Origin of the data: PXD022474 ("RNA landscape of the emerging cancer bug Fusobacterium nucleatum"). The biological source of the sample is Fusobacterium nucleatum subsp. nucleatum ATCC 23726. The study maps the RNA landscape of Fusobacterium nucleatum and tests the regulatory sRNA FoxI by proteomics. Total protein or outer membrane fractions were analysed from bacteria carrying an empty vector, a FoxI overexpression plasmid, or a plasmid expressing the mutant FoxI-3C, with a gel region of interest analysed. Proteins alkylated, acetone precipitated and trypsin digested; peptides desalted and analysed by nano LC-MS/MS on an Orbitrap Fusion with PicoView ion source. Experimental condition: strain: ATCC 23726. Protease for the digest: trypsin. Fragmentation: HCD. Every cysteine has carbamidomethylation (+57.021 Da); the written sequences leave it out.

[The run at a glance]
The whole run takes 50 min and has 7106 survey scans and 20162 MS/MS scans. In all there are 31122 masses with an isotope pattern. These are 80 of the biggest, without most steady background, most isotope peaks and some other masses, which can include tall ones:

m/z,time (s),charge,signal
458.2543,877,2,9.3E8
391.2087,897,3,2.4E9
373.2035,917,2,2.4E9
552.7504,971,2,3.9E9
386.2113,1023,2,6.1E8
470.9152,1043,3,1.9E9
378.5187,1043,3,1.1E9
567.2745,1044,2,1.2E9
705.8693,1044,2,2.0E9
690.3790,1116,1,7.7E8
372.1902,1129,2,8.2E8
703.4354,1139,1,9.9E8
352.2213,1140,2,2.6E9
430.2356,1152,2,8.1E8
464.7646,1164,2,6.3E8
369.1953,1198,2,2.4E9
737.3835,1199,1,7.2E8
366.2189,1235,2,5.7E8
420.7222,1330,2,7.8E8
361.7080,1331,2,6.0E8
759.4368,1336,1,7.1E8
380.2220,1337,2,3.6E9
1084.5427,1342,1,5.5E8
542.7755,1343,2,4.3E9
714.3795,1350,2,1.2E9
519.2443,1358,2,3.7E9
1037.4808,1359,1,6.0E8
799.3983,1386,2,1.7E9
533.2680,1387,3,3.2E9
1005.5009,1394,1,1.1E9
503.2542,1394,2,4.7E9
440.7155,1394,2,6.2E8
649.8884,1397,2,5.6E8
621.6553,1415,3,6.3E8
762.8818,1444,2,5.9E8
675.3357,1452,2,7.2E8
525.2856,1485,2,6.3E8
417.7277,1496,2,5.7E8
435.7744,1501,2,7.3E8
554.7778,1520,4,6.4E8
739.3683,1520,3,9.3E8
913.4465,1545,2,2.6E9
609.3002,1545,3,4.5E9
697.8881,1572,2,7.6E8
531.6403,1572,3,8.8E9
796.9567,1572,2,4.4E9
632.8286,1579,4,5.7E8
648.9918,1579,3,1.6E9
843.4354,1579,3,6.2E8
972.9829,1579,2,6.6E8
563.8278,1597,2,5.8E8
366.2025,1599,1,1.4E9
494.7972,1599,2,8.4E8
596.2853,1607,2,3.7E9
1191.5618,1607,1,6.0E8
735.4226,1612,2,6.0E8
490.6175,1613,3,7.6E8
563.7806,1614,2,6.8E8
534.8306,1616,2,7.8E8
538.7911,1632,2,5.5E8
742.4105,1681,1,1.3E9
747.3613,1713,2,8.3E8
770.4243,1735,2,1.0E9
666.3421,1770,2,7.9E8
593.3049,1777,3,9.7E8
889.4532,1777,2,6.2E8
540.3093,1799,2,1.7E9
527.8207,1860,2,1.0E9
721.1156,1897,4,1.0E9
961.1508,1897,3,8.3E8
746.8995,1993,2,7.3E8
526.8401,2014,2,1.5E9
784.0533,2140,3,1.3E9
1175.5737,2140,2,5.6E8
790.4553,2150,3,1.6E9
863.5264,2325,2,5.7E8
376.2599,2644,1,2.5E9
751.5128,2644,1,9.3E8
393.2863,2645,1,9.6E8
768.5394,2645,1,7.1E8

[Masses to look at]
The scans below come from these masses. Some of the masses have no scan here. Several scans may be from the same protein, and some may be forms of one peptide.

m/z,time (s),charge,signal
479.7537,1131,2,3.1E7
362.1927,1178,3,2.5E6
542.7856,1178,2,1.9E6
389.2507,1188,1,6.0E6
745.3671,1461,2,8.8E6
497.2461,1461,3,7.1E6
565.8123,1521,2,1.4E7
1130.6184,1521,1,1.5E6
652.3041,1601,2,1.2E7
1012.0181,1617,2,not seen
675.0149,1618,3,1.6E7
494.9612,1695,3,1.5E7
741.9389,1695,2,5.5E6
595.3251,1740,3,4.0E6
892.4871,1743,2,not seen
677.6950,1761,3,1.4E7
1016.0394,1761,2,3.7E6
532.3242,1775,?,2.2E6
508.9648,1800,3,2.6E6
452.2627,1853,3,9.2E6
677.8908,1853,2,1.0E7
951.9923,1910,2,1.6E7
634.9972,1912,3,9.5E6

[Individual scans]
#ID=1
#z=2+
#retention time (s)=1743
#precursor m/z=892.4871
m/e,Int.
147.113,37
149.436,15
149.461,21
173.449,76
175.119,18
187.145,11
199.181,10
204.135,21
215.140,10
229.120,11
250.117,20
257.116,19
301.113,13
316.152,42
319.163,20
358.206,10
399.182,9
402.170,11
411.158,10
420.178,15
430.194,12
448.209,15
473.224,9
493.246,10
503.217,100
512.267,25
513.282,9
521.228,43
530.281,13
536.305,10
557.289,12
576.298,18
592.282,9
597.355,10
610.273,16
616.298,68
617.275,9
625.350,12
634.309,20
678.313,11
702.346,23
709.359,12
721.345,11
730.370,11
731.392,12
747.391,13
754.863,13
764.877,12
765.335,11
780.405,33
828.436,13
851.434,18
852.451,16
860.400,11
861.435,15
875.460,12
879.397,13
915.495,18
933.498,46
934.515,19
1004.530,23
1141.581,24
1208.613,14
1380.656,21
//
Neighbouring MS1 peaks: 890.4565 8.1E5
Call: SDIITLHAPFIKEN[Deamidated]GK, very high
Source protein: 4-phosphoerythronate dehydrogenase (pdxB, D5RE86)
Interpreted peaks:
| m/z | ion |
|---|---|
| 147.113 | y1 |
| 204.135 | y2 |
| 319.163 | y3 |
| 448.209 | y4 |
| 576.298 | y5 |
| 933.498 | y8 |
| 1004.530 | y9 |
| 1141.581 | y10 |
| 316.152 | b3 |
| 530.281 | b5 |
| 430.194 | y4-H2O |
| 915.495 | y8-H2O |
| 512.267 | b5-H2O |
| 625.350 | b6-H2O |

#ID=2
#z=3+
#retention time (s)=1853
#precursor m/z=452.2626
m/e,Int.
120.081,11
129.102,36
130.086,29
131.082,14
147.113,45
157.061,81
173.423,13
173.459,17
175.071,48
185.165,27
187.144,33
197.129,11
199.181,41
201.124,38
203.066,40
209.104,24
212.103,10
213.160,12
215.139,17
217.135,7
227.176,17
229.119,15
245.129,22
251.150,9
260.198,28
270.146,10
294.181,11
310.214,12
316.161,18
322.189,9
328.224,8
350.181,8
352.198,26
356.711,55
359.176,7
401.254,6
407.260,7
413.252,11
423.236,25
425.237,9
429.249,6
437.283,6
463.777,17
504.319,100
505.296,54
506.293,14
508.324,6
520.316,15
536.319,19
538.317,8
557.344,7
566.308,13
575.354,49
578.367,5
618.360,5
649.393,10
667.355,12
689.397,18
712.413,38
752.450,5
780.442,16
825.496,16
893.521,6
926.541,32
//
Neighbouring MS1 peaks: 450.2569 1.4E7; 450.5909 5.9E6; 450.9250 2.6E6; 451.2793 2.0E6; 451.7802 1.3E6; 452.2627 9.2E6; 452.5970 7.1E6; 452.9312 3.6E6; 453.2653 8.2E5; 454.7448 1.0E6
Call: SDIITLHAPFIK, very high
Source protein: 4-phosphoerythronate dehydrogenase (pdxB, D5RE86)
Interpreted peaks:
| m/z | ion |
|---|---|
| 147.113 | y1 |
| 260.198 | y2 |
| 407.260 | y3 |
| 504.319 | y4 |
| 575.354 | y5 |
| 712.413 | y6 |
| 356.711 | y6 2+ |
| 825.496 | y7 |
| 413.252 | y7 2+ |
| 926.541 | y8 |
| 463.777 | y8 2+ |
| 520.316 | y9 2+ |
| 203.066 | b2 |
| 129.102 | y1-H2O |
| 130.086 | y1-NH3 |
| 175.071 | a2 |
| 187.144 | int(IT-CO) |
| 197.129 | int(IT-H2O) |
| 199.181 | int(II-CO) |
| 201.124 | int(DI-CO) |
| 209.104 | int(HA) |
| 215.139 | int(IT) |
| 217.135 | int(PF-CO) |
| 227.176 | int(II) |
| 229.119 | int(DI) |
| 245.129 | int(PF) |
| 251.150 | int(LH) |
| 310.214 | int(IIT-H2O) |
| 322.189 | int(LHA) |
| 328.224 | int(IIT) |
| 352.198 | int(TLH) |
| 423.236 | int(TLHA) |
| 429.249 | int(APFI) |
| 120.081 | Imm-F |

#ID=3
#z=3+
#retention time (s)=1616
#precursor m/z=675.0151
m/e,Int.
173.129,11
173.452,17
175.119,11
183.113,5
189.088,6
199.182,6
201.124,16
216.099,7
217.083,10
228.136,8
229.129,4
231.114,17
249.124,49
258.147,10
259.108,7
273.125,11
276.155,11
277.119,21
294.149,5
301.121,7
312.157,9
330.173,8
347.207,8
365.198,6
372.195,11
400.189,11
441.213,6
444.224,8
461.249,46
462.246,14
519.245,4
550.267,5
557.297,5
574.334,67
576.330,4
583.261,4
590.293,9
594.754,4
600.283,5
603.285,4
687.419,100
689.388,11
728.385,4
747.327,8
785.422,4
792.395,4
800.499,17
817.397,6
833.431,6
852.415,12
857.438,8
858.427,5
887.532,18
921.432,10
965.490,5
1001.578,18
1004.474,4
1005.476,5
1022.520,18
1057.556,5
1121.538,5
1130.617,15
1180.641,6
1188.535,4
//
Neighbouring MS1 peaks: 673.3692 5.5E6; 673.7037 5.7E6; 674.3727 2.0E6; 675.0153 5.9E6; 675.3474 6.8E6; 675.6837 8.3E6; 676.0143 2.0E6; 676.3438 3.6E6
Call: EFLNNM[Oxidation]KENSILINTAR, very high
Source protein: 4-phosphoerythronate dehydrogenase (pdxB, D5RE86)
Interpreted peaks:
| m/z | ion |
|---|---|
| 175.119 | y1 |
| 347.207 | y3 |
| 461.249 | y4 |
| 574.334 | y5 |
| 687.419 | y6 |
| 800.499 | y7 |
| 887.532 | y8 |
| 1001.578 | y9 |
| 1130.617 | y10 |
| 277.119 | b2 |
| 229.129 | y2-NH3 |
| 330.173 | y3-NH3 |
| 444.224 | y4-NH3 |
| 259.108 | b2-H2O |
| 372.195 | b3-H2O |
| 600.283 | b5-H2O |
| 747.327 | b6-H2O |
| 249.124 | a2 |
| 173.129 | int(SI-CO) |
| 183.113 | int(SI-H2O) |
| 201.124 | int(SI) |
| 216.099 | int(NT) |
| 228.136 | int(LN) |
| 258.147 | int(KE) |

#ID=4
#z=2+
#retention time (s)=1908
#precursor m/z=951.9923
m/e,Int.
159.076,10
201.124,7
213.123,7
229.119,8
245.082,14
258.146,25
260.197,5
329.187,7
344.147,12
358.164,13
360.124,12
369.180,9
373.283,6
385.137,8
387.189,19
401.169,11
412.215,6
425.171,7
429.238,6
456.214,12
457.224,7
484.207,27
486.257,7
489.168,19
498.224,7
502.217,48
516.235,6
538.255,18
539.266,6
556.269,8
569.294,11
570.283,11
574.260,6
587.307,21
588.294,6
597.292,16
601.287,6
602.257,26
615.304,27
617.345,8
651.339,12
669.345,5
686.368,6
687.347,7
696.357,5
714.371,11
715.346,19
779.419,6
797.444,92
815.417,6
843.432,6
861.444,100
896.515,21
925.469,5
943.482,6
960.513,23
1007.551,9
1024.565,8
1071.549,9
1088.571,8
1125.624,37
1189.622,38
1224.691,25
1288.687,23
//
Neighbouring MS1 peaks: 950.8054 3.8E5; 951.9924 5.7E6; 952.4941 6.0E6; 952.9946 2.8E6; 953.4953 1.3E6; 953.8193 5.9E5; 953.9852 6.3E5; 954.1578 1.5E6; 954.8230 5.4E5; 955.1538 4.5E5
Call: TGVEDIVTQVPM[Oxidation]DELIK, very high
Source protein: 4-phosphoerythronate dehydrogenase (pdxB, D5RE86)
Interpreted peaks:
| m/z | ion |
|---|---|
| 260.197 | y2 |
| 373.283 | y3 |
| 861.444 | y7 |
| 960.513 | y8 |
| 1088.571 | y9 |
| 1189.622 | y10 |
| 1288.687 | y11 |
| 159.076 | b2 |
| 258.146 | b3 |
| 387.189 | b4 |
| 502.217 | b5 |
| 615.304 | b6 |
| 714.371 | b7 |
| 815.417 | b8 |
| 943.482 | b9 |
| 797.444 | y7-CH4SO |
| 843.432 | y7-H2O |
| 896.515 | y8-CH4SO |
| 1071.549 | y9-NH3 |
| 1125.624 | y10-CH4SO |
| 1224.691 | y11-CH4SO |
| 369.180 | b4-H2O |
| 484.207 | b5-H2O |
| 597.292 | b6-H2O |
| 696.357 | b7-H2O |
| 925.469 | b9-H2O |
| 587.307 | a6 |
| 201.124 | int(VT) |
| 229.119 | int(VE) |
| 344.147 | int(VED) |
| 358.164 | int(EDI) |
| 360.124 | int(PM[Oxidation]D) |
| 401.169 | int(GVED) |
| 429.238 | int(DIVT) |
| 489.168 | int(PM[Oxidation]DE) |
| 602.257 | int(PM[Oxidation]DEL) |

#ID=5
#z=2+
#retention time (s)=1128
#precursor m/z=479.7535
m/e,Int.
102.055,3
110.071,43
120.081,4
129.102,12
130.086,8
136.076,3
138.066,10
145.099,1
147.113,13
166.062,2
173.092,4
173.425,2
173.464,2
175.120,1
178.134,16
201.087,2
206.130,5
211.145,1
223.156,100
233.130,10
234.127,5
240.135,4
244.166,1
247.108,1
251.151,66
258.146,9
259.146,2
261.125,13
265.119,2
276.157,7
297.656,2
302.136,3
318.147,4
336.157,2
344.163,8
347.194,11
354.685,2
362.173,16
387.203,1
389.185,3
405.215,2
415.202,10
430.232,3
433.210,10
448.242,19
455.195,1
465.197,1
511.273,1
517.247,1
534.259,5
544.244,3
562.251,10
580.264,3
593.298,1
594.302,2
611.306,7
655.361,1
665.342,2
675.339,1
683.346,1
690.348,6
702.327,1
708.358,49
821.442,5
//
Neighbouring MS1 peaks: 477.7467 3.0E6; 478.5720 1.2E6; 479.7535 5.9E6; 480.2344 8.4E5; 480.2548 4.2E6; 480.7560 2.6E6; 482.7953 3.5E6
Call: HLPYTAEK, very high
Source protein: 4-phosphoerythronate dehydrogenase (pdxB, D5RE86)
Interpreted peaks:
| m/z | ion |
|---|---|
| 147.113 | y1 |
| 276.157 | y2 |
| 347.194 | y3 |
| 448.242 | y4 |
| 611.306 | y5 |
| 708.358 | y6 |
| 354.685 | y6 2+ |
| 821.442 | y7 |
| 251.151 | b2 |
| 511.273 | b4 |
| 683.346 | b6 |
| 129.102 | y1-H2O |
| 130.086 | y1-NH3 |
| 258.146 | y2-H2O |
| 430.232 | y4-H2O |
| 593.298 | y5-H2O |
| 690.348 | y6-H2O |
| 594.302 | b5-H2O |
| 297.656 | b5-H2O 2+ |
| 665.342 | b6-H2O |
| 223.156 | a2 |
| 655.361 | a6 |
| 145.099 | int(TA-CO) |
| 173.092 | int(TA) |
| 201.087 | int(AE) |
| 211.145 | int(LP) |
| 233.130 | int(PY-CO) |
| 247.108 | int(YT-H2O) |
| 261.125 | int(PY) |
| 265.119 | int(YT) |
| 302.136 | int(TAE) |
| 318.147 | int(YTA-H2O) |
| 336.157 | int(YTA) |
| 344.163 | int(PYT-H2O) |
| 362.173 | int(PYT) |
| 433.210 | int(PYTA) |
| 465.197 | int(YTAE) |
| 562.251 | int(PYTAE) |
| 102.055 | Imm-E |
| 110.071 | Imm-H |
| 136.076 | Imm-Y |

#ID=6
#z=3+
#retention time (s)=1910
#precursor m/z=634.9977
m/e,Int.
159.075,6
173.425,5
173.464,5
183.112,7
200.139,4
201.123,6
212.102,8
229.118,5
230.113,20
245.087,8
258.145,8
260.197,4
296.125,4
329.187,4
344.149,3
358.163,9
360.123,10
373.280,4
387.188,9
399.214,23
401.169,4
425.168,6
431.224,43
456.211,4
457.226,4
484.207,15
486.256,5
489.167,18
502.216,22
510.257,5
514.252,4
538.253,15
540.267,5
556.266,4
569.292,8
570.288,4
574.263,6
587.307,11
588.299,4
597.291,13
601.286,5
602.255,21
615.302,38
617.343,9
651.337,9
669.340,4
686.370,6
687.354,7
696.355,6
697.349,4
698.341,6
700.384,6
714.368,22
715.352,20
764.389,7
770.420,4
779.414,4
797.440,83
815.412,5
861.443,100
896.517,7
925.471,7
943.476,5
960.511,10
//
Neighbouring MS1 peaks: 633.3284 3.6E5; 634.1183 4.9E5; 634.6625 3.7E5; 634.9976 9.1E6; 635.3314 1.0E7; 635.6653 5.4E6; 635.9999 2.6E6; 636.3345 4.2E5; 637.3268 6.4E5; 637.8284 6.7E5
The same neutral mass as scan 4, at another charge and at about the same time. Shared peaks include scan 4's b6, b7, b8, b9, y2, y3, y7 and y8.
Call: TGVEDIVTQVPM[Oxidation]DELIK, very high
Source protein: 4-phosphoerythronate dehydrogenase (pdxB, D5RE86)
Interpreted peaks:
| m/z | ion |
|---|---|
| 260.197 | y2 |
| 373.280 | y3 |
| 617.343 | y5 |
| 764.389 | y6 |
| 861.443 | y7 |
| 431.224 | y7 2+ |
| 960.511 | y8 |
| 159.075 | b2 |
| 258.145 | b3 |
| 387.188 | b4 |
| 502.216 | b5 |
| 615.302 | b6 |
| 714.368 | b7 |
| 815.412 | b8 |
| 943.476 | b9 |
| 700.384 | y6-CH4SO |
| 797.440 | y7-CH4SO |
| 484.207 | b5-H2O |
| 597.291 | b6-H2O |
| 696.355 | b7-H2O |
| 925.471 | b9-H2O |
| 587.307 | a6 |
| 686.370 | a7 |
| 183.112 | int(VT-H2O) |
| 201.123 | int(VT) |
| 212.102 | int(TQ-H2O) |
| 229.118 | int(VE) |
| 230.113 | int(TQ) |
| 344.149 | int(VED) |
| 358.163 | int(EDI) |
| 360.123 | int(PM[Oxidation]D) |
| 401.169 | int(GVED) |
| 489.167 | int(PM[Oxidation]DE) |
| 602.255 | int(PM[Oxidation]DEL) |

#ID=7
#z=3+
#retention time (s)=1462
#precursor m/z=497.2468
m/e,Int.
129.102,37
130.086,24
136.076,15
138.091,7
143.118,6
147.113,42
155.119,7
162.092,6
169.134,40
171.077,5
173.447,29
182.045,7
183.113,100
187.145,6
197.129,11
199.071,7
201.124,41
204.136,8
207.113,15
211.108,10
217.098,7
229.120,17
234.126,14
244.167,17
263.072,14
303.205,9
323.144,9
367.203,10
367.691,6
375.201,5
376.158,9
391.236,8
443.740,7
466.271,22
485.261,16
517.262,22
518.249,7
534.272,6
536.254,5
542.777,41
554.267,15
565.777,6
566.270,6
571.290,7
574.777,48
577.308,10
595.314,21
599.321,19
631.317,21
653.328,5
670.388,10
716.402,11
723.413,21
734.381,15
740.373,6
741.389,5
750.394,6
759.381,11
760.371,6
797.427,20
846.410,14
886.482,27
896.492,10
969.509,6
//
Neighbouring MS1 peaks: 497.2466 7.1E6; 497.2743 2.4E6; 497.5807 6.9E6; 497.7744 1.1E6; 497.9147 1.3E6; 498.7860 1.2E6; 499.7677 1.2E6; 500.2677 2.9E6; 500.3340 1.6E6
Call: EVLDM[Oxidation]YKEYGVK, very high
Source protein: 4-phosphoerythronate dehydrogenase (pdxB, D5RE86)
Interpreted peaks:
| m/z | ion |
|---|---|
| 147.113 | y1 |
| 303.205 | y3 |
| 466.271 | y4 |
| 595.314 | y5 |
| 723.413 | y6 |
| 886.482 | y7 |
| 443.740 | y7 2+ |
| 517.262 | y8 2+ |
| 574.777 | y9 2+ |
| 631.317 | y10 2+ |
| 229.120 | b2 |
| 129.102 | y1-H2O |
| 130.086 | y1-NH3 |
| 577.308 | y5-H2O |
| 969.509 | y8-CH4SO |
| 485.261 | y8-CH4SO 2+ |
| 542.777 | y9-CH4SO 2+ |
| 565.777 | y9-H2O 2+ |
| 566.270 | y9-NH3 2+ |
| 599.321 | y10-CH4SO 2+ |
| 211.108 | b2-H2O |
| 201.124 | a2 |
| 376.158 | int(LDM[Oxidation]) |
| 136.076 | Imm-Y |

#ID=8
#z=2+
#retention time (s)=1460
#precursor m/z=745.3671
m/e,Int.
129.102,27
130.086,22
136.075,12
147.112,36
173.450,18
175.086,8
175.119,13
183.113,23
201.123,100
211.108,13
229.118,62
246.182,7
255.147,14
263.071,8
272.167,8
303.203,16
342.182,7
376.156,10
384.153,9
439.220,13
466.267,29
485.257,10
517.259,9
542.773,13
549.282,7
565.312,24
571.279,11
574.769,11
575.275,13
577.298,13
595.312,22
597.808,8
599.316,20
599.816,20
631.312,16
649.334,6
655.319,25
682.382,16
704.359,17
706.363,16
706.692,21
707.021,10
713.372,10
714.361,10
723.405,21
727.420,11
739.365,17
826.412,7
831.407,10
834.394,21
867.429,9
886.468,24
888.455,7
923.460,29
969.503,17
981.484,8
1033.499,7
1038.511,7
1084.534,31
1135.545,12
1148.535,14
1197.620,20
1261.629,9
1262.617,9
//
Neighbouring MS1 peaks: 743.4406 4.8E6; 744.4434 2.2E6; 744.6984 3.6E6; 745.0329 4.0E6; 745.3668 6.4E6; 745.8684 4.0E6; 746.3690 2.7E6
The same neutral mass as scan 7, in a different charge state and at about the same time. The peaks in common include scan 7's y3, y4, y5, y6, y7, y8 2+, y9 2+ and y10 2+.
Call: EVLDM[Oxidation]YKEYGVK, very high
Source protein: 4-phosphoerythronate dehydrogenase (pdxB, D5RE86)
Interpreted peaks:
| m/z | ion |
|---|---|
| 147.112 | y1 |
| 246.182 | y2 |
| 303.203 | y3 |
| 466.267 | y4 |
| 595.312 | y5 |
| 723.405 | y6 |
| 886.468 | y7 |
| 1033.499 | y8 |
| 517.259 | y8 2+ |
| 1148.535 | y9 |
| 574.769 | y9 2+ |
| 631.312 | y10 2+ |
| 229.118 | b2 |
| 129.102 | y1-H2O |
| 130.086 | y1-NH3 |
| 577.298 | y5-H2O |
| 969.503 | y8-CH4SO |
| 485.257 | y8-CH4SO 2+ |
| 1084.534 | y9-CH4SO |
| 542.773 | y9-CH4SO 2+ |
| 1197.620 | y10-CH4SO |
| 599.316 | y10-CH4SO 2+ |
| 211.108 | b2-H2O |
| 439.220 | b4-H2O |
| 201.123 | a2 |
| 713.372 | parent-CH4SO 2+ |
| 263.071 | int(DM[Oxidation]) |
| 376.156 | int(LDM[Oxidation]) |
| 136.075 | Imm-Y |
| 575.275 | y9 2+ 13C |
| 599.816 | y10-CH4SO 2+ 13C |

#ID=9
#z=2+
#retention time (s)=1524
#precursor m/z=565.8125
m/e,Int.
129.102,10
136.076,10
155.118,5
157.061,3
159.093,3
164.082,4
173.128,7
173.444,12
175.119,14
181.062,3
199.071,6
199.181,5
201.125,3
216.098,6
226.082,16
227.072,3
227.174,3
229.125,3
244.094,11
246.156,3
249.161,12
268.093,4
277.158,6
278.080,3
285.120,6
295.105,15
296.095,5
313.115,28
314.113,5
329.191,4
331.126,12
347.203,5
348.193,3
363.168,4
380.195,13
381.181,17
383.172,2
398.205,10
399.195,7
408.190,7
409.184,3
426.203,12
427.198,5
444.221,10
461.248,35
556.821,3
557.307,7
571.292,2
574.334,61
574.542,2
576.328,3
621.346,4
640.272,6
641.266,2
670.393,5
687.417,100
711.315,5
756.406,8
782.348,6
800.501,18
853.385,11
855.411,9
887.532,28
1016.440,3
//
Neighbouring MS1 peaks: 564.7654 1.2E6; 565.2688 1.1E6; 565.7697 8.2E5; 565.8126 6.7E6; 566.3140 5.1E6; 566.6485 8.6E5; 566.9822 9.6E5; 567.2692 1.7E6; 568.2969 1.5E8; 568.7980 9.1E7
Compared with scan 3, this peptide measures about 892.41 Da lighter. The peaks in common include that scan's y1, y3, y4, y5, y6, y7 and y8.
Call: ENSILINTAR, very high
Source protein: 4-phosphoerythronate dehydrogenase (pdxB, D5RE86)
Interpreted peaks:
| m/z | ion |
|---|---|
| 175.119 | y1 |
| 246.156 | y2 |
| 347.203 | y3 |
| 461.248 | y4 |
| 574.334 | y5 |
| 687.417 | y6 |
| 800.501 | y7 |
| 887.532 | y8 |
| 244.094 | b2 |
| 331.126 | b3 |
| 329.191 | y3-H2O |
| 444.221 | y4-NH3 |
| 670.393 | y6-NH3 |
| 226.082 | b2-H2O |
| 313.115 | b3-H2O |
| 426.203 | b4-H2O |
| 216.098 | a2 |
| 173.128 | int(SI-CO) |
| 199.181 | int(IL-CO) |
| 201.125 | int(SI) |
| 227.174 | int(IL) |

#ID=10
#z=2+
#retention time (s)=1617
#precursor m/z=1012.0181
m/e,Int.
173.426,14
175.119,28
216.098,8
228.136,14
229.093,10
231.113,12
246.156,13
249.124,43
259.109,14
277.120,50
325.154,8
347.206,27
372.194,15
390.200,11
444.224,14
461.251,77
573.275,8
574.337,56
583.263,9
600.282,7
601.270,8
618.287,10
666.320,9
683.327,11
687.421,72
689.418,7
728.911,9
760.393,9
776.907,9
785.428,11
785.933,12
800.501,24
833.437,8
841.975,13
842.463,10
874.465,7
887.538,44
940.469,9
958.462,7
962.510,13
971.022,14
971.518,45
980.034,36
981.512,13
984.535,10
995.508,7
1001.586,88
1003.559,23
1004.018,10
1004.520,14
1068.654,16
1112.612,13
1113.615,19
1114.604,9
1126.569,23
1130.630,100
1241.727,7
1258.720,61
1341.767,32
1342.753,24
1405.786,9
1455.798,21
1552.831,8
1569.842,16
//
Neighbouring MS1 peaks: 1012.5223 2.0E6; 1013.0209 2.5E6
The same neutral mass as scan 3, at another charge and at about the same time. Recurring here: scan 3's y3, y4, y5, y6, y7, y8, y9 and y10.
Call: EFLNNM[Oxidation]KENSILINTAR, very high
Source protein: 4-phosphoerythronate dehydrogenase (pdxB, D5RE86)
Interpreted peaks:
| m/z | ion |
|---|---|
| 175.119 | y1 |
| 246.156 | y2 |
| 347.206 | y3 |
| 461.251 | y4 |
| 574.337 | y5 |
| 687.421 | y6 |
| 800.501 | y7 |
| 887.538 | y8 |
| 1001.586 | y9 |
| 1130.630 | y10 |
| 1258.720 | y11 |
| 760.393 | y13 2+ |
| 277.120 | b2 |
| 390.200 | b3 |
| 618.287 | b5 |
| 444.224 | y4-NH3 |
| 984.535 | y9-NH3 |
| 1112.612 | y10-H2O |
| 1113.615 | y10-NH3 |
| 1341.767 | y12-CH4SO |
| 1455.798 | y13-CH4SO |
| 1569.842 | y14-CH4SO |
| 259.109 | b2-H2O |
| 372.194 | b3-H2O |
| 600.282 | b5-H2O |
| 601.270 | b5-NH3 |
| 249.124 | a2 |
| 216.098 | int(NT) |
| 228.136 | int(LN) |
| 229.093 | int(NN) |

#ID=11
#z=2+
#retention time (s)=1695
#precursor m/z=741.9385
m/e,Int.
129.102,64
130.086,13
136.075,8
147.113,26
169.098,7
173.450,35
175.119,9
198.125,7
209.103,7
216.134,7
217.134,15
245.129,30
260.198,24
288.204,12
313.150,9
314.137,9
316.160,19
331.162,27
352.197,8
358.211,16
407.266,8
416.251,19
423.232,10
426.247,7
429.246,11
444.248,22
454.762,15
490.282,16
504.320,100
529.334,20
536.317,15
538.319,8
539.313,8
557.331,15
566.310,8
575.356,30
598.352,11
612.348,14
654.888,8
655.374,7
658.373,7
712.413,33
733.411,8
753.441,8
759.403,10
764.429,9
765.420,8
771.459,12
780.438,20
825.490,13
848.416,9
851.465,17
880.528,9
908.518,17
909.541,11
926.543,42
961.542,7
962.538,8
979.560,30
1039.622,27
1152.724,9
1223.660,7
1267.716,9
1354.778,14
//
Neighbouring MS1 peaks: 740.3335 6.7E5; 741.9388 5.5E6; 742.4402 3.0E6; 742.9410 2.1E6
Compared with scan 2, this peptide measures about 128.10 Da heavier. The peaks in common include scan 2's y1, y2, y3, y4, y5, y6, y7 and y8. Shifted by that mass: scan 2's b2 to 331.162 (b3 here).
Call: KSDIITLHAPFIK, very high
Source protein: 4-phosphoerythronate dehydrogenase (pdxB, D5RE86)
Interpreted peaks:
| m/z | ion |
|---|---|
| 147.113 | y1 |
| 260.198 | y2 |
| 407.266 | y3 |
| 504.320 | y4 |
| 575.356 | y5 |
| 712.413 | y6 |
| 825.490 | y7 |
| 926.543 | y8 |
| 1039.622 | y9 |
| 1152.724 | y10 |
| 1354.778 | y12 |
| 216.134 | b2 |
| 331.162 | b3 |
| 444.248 | b4 |
| 557.331 | b5 |
| 658.373 | b6 |
| 771.459 | b7 |
| 908.518 | b8 |
| 454.762 | b8 2+ |
| 979.560 | b9 |
| 490.282 | b9 2+ |
| 1223.660 | b11 |
| 612.348 | b11 2+ |
| 129.102 | y1-H2O |
| 130.086 | y1-NH3 |
| 198.125 | b2-H2O |
| 313.150 | b3-H2O |
| 314.137 | b3-NH3 |
| 539.313 | b5-H2O |
| 753.441 | b7-H2O |
| 961.542 | b9-H2O |
| 962.538 | b9-NH3 |
| 416.251 | a4 |
| 529.334 | a5 |
| 880.528 | a8 |
| 733.411 | parent-NH3 2+ |
| 169.098 | int(AP) |
| 209.103 | int(HA) |
| 217.134 | int(PF-CO) |
| 245.129 | int(PF) |
| 352.197 | int(TLH) |
| 358.211 | int(PFI) |
| 423.232 | int(TLHA) |

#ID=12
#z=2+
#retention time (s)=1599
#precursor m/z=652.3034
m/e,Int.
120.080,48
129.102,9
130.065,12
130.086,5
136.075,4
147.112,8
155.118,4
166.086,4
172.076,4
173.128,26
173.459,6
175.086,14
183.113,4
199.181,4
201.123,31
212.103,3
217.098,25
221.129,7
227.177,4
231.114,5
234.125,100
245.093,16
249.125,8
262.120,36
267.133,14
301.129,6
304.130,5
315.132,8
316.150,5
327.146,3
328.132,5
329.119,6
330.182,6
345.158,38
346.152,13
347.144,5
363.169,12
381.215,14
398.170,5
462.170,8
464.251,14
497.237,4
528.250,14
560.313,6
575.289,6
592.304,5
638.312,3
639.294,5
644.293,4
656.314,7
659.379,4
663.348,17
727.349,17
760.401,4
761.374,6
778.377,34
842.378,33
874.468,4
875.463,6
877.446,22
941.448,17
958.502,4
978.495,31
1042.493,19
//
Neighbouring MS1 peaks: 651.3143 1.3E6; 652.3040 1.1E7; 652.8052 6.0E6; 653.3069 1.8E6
Call: NFTVDAQM[Oxidation]FSK, very high
Source protein: 4-phosphoerythronate dehydrogenase (pdxB, D5RE86)
Interpreted peaks:
| m/z | ion |
|---|---|
| 147.112 | y1 |
| 381.215 | y3 |
| 528.250 | y4 |
| 656.314 | y5 |
| 727.349 | y6 |
| 842.378 | y7 |
| 941.448 | y8 |
| 1042.493 | y9 |
| 262.120 | b2 |
| 363.169 | b3 |
| 129.102 | y1-H2O |
| 130.086 | y1-NH3 |
| 464.251 | y4-CH4SO |
| 639.294 | y5-NH3 |
| 663.348 | y6-CH4SO |
| 778.377 | y7-CH4SO |
| 877.446 | y8-CH4SO |
| 978.495 | y9-CH4SO |
| 245.093 | b2-NH3 |
| 345.158 | b3-H2O |
| 234.125 | a2 |
| 173.128 | int(TV-CO) |
| 183.113 | int(TV-H2O) |
| 201.123 | int(TV) |
| 221.129 | int(FT-CO) |
| 231.114 | int(FT-H2O) |
| 249.125 | int(FT) |
| 315.132 | int(DAQ) |
| 316.150 | int(TVD) |
| 462.170 | int(DAQM[Oxidation]) |
| 120.080 | Imm-F |

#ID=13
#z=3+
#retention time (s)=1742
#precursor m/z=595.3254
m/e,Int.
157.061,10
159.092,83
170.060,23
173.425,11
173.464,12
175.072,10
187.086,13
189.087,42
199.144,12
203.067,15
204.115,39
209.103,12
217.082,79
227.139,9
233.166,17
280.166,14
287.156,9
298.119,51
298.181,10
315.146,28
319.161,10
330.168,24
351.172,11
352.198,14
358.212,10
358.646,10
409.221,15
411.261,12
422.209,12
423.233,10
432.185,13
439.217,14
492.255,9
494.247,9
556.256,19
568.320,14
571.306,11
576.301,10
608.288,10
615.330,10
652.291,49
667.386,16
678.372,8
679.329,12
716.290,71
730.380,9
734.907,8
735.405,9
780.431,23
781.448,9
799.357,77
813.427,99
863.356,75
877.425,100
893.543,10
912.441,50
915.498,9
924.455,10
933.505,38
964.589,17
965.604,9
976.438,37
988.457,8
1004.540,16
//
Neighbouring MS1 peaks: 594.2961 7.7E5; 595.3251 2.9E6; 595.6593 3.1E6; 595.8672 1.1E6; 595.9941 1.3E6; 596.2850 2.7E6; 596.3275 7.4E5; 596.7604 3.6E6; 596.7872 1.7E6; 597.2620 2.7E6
Same neutral mass as scan 1, in a different charge state and at about the same time. Shared peaks include that scan's y3, y5, y8 and y9.
Call: SDIITLHAPFIKEN[Deamidated]GK, low
Source protein: 4-phosphoerythronate dehydrogenase (pdxB, D5RE86), if the peptide is right
Interpreted peaks:
| m/z | ion |
|---|---|
| 319.161 | y3 |
| 576.301 | y5 |
| 933.505 | y8 |
| 1004.540 | y9 |
| 571.306 | y10 2+ |
| 678.372 | y12 2+ |
| 734.907 | y13 2+ |
| 203.067 | b2 |
| 780.431 | b7 |
| 915.498 | y8-H2O |
| 175.072 | a2 |
| 735.405 | y13 2+ 13C |

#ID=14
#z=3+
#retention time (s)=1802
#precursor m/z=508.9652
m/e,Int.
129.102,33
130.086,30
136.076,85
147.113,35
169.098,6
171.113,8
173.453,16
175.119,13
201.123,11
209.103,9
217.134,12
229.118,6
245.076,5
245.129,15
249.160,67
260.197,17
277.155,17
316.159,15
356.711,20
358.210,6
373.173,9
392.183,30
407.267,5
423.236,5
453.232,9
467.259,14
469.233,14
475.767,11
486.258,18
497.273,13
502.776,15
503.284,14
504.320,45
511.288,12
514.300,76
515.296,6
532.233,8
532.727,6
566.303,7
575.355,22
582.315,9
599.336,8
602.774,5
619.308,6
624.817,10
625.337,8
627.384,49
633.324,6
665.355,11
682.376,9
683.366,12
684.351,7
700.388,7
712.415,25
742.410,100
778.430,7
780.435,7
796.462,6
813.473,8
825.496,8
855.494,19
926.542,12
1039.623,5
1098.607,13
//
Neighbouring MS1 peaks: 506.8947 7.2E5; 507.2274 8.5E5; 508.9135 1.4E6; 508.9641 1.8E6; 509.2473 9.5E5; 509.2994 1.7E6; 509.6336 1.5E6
Relative to scan 11, this peptide measures about 42.01 Da heavier. The peaks in common include that scan's y2, y3, y4, y5, y6, y7, y8 and y9. Moved by the same mass: that scan's b3 to 373.173, b4 to 486.258, b5 to 599.336, b6 to 700.388, b7 to 813.473.
Call: [Acetyl]-KSDIITLHAPFIK, high
Source protein: 4-phosphoerythronate dehydrogenase (pdxB, D5RE86)
Interpreted peaks:
| m/z | ion |
|---|---|
| 147.113 | y1 |
| 260.197 | y2 |
| 407.267 | y3 |
| 504.320 | y4 |
| 575.355 | y5 |
| 712.415 | y6 |
| 356.711 | y6 2+ |
| 825.496 | y7 |
| 926.542 | y8 |
| 1039.623 | y9 |
| 171.113 | b1 |
| 373.173 | b3 |
| 486.258 | b4 |
| 599.336 | b5 |
| 700.388 | b6 |
| 813.473 | b7 |
| 475.767 | b8 2+ |
| 511.288 | b9 2+ |
| 129.102 | y1-H2O |
| 130.086 | y1-NH3 |
| 469.233 | b4-NH3 |
| 582.315 | b5-NH3 |
| 682.376 | b6-H2O |
| 683.366 | b6-NH3 |
| 467.259 | b8-NH3 2+ |
| 502.776 | b9-NH3 2+ |
| 503.284 | parent-NH3 3+ |
| 358.210 | int(PFI) |
| 423.236 | int(TLHA) |

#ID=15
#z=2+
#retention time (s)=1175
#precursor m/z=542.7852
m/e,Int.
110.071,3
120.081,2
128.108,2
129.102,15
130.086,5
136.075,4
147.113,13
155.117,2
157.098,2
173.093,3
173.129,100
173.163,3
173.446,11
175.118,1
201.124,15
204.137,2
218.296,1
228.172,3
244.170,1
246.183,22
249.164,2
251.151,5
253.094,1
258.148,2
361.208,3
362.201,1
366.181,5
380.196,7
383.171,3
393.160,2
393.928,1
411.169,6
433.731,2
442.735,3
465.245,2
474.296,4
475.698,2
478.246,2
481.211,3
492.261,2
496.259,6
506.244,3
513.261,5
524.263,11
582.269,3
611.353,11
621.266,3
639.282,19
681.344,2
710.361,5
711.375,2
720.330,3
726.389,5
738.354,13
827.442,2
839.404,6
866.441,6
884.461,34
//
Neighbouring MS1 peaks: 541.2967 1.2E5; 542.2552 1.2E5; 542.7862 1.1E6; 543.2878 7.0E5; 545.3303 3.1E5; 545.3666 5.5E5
Call: TVGTN[Deamidated]HIDVK, very high
Source protein: 4-phosphoerythronate dehydrogenase (pdxB, D5RE86)
Interpreted peaks:
| m/z | ion |
|---|---|
| 147.113 | y1 |
| 246.183 | y2 |
| 361.208 | y3 |
| 474.296 | y4 |
| 611.353 | y5 |
| 726.389 | y6 |
| 827.442 | y7 |
| 884.461 | y8 |
| 442.735 | y8 2+ |
| 492.261 | y9 2+ |
| 201.124 | b2 |
| 258.148 | b3 |
| 839.404 | b8 |
| 129.102 | y1-H2O |
| 130.086 | y1-NH3 |
| 228.172 | y2-H2O |
| 866.441 | y8-H2O |
| 433.731 | y8-H2O 2+ |
| 173.129 | a2 |
| 157.098 | int(VG) |
| 251.151 | int(HI) |
| 253.094 | int(N[Deamidated]H) |
| 366.181 | int(N[Deamidated]HI) |
| 411.169 | int(GTN[Deamidated]H) |
| 481.211 | int(N[Deamidated]HID) |
| 110.071 | Imm-H |

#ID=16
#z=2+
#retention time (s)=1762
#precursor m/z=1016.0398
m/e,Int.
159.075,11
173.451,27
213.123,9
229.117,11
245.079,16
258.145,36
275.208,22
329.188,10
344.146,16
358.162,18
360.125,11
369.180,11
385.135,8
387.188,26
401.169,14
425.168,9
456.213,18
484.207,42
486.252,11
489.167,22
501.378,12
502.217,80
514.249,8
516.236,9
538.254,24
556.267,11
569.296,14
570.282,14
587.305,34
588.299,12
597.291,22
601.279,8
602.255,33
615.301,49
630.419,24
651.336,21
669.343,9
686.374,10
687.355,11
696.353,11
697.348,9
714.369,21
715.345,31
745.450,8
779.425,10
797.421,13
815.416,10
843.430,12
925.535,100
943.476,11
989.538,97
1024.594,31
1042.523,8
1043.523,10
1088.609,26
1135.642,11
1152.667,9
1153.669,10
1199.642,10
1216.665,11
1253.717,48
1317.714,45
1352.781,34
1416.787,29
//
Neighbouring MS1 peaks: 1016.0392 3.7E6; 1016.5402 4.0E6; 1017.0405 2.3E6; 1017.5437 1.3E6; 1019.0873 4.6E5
Compared with scan 6, this peptide measures about 128.09 Da heavier. The peaks in common include that scan's b2, b3, b4, b5, b6, b7, b8 and b9. Shifted by that mass: that scan's y3 to 501.378 (y4 here), y5 to 745.450 (y6 here), y7 to 989.538 (y8 here), y8 to 1088.609 (y9 here).
Call: TGVEDIVTQVPM[Oxidation]DELIKK, very high
Source protein: 4-phosphoerythronate dehydrogenase (pdxB, D5RE86)
Interpreted peaks:
| m/z | ion |
|---|---|
| 275.208 | y2 |
| 501.378 | y4 |
| 630.419 | y5 |
| 745.450 | y6 |
| 989.538 | y8 |
| 1088.609 | y9 |
| 1216.665 | y10 |
| 1317.714 | y11 |
| 1416.787 | y12 |
| 159.075 | b2 |
| 258.145 | b3 |
| 387.188 | b4 |
| 502.217 | b5 |
| 615.301 | b6 |
| 714.369 | b7 |
| 815.416 | b8 |
| 943.476 | b9 |
| 925.535 | y8-CH4SO |
| 1152.667 | y10-CH4SO |
| 1199.642 | y10-NH3 |
| 1253.717 | y11-CH4SO |
| 1352.781 | y12-CH4SO |
| 369.180 | b4-H2O |
| 484.207 | b5-H2O |
| 597.291 | b6-H2O |
| 696.353 | b7-H2O |
| 587.305 | a6 |
| 686.374 | a7 |
| 229.117 | int(VE) |
| 245.079 | int(ED) |
| 344.146 | int(VED) |
| 358.162 | int(EDI) |
| 360.125 | int(PM[Oxidation]D) |
| 401.169 | int(GVED) |
| 489.167 | int(PM[Oxidation]DE) |
| 602.255 | int(PM[Oxidation]DEL) |
| 1153.669 | y10-CH4SO 13C |

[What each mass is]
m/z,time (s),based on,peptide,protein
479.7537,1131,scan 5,HLPYTAEK,pdxB
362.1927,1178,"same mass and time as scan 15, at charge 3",TVGTN[Deamidated]HIDVK,pdxB
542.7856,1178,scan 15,TVGTN[Deamidated]HIDVK,pdxB
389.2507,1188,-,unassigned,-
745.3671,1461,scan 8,EVLDM[Oxidation]YKEYGVK,pdxB
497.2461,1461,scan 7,EVLDM[Oxidation]YKEYGVK,pdxB
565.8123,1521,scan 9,ENSILINTAR,pdxB
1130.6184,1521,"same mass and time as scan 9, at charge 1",ENSILINTAR,pdxB
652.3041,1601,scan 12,NFTVDAQM[Oxidation]FSK,pdxB
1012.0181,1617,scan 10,EFLNNM[Oxidation]KENSILINTAR,pdxB
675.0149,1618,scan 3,EFLNNM[Oxidation]KENSILINTAR,pdxB
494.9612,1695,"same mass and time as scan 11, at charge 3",KSDIITLHAPFIK,pdxB
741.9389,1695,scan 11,KSDIITLHAPFIK,pdxB
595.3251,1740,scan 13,SDIITLHAPFIKEN[Deamidated]GK (uncertain),"pdxB, if the peptide is right"
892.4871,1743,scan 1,SDIITLHAPFIKEN[Deamidated]GK,pdxB
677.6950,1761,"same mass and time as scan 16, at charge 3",TGVEDIVTQVPM[Oxidation]DELIKK,pdxB
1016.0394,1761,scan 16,TGVEDIVTQVPM[Oxidation]DELIKK,pdxB
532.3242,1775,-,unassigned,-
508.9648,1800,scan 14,[Acetyl]-KSDIITLHAPFIK,pdxB
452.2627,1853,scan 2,SDIITLHAPFIK,pdxB
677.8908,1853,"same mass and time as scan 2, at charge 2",SDIITLHAPFIK,pdxB
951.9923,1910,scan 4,TGVEDIVTQVPM[Oxidation]DELIK,pdxB
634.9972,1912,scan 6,TGVEDIVTQVPM[Oxidation]DELIK,pdxB

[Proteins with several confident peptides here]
- Scans 1, 2, 3, 4, 5, 6, 7, 8, 9, 10, 11, 12, 14, 15 and 16: 11 peptides of 4-phosphoerythronate dehydrogenase (pdxB, D5RE86). These scans cover residues 62-73, 79-88, 122-129, 134-144, 183-216 and 221-237 of its 338 residues. Scan 13 may belong here too.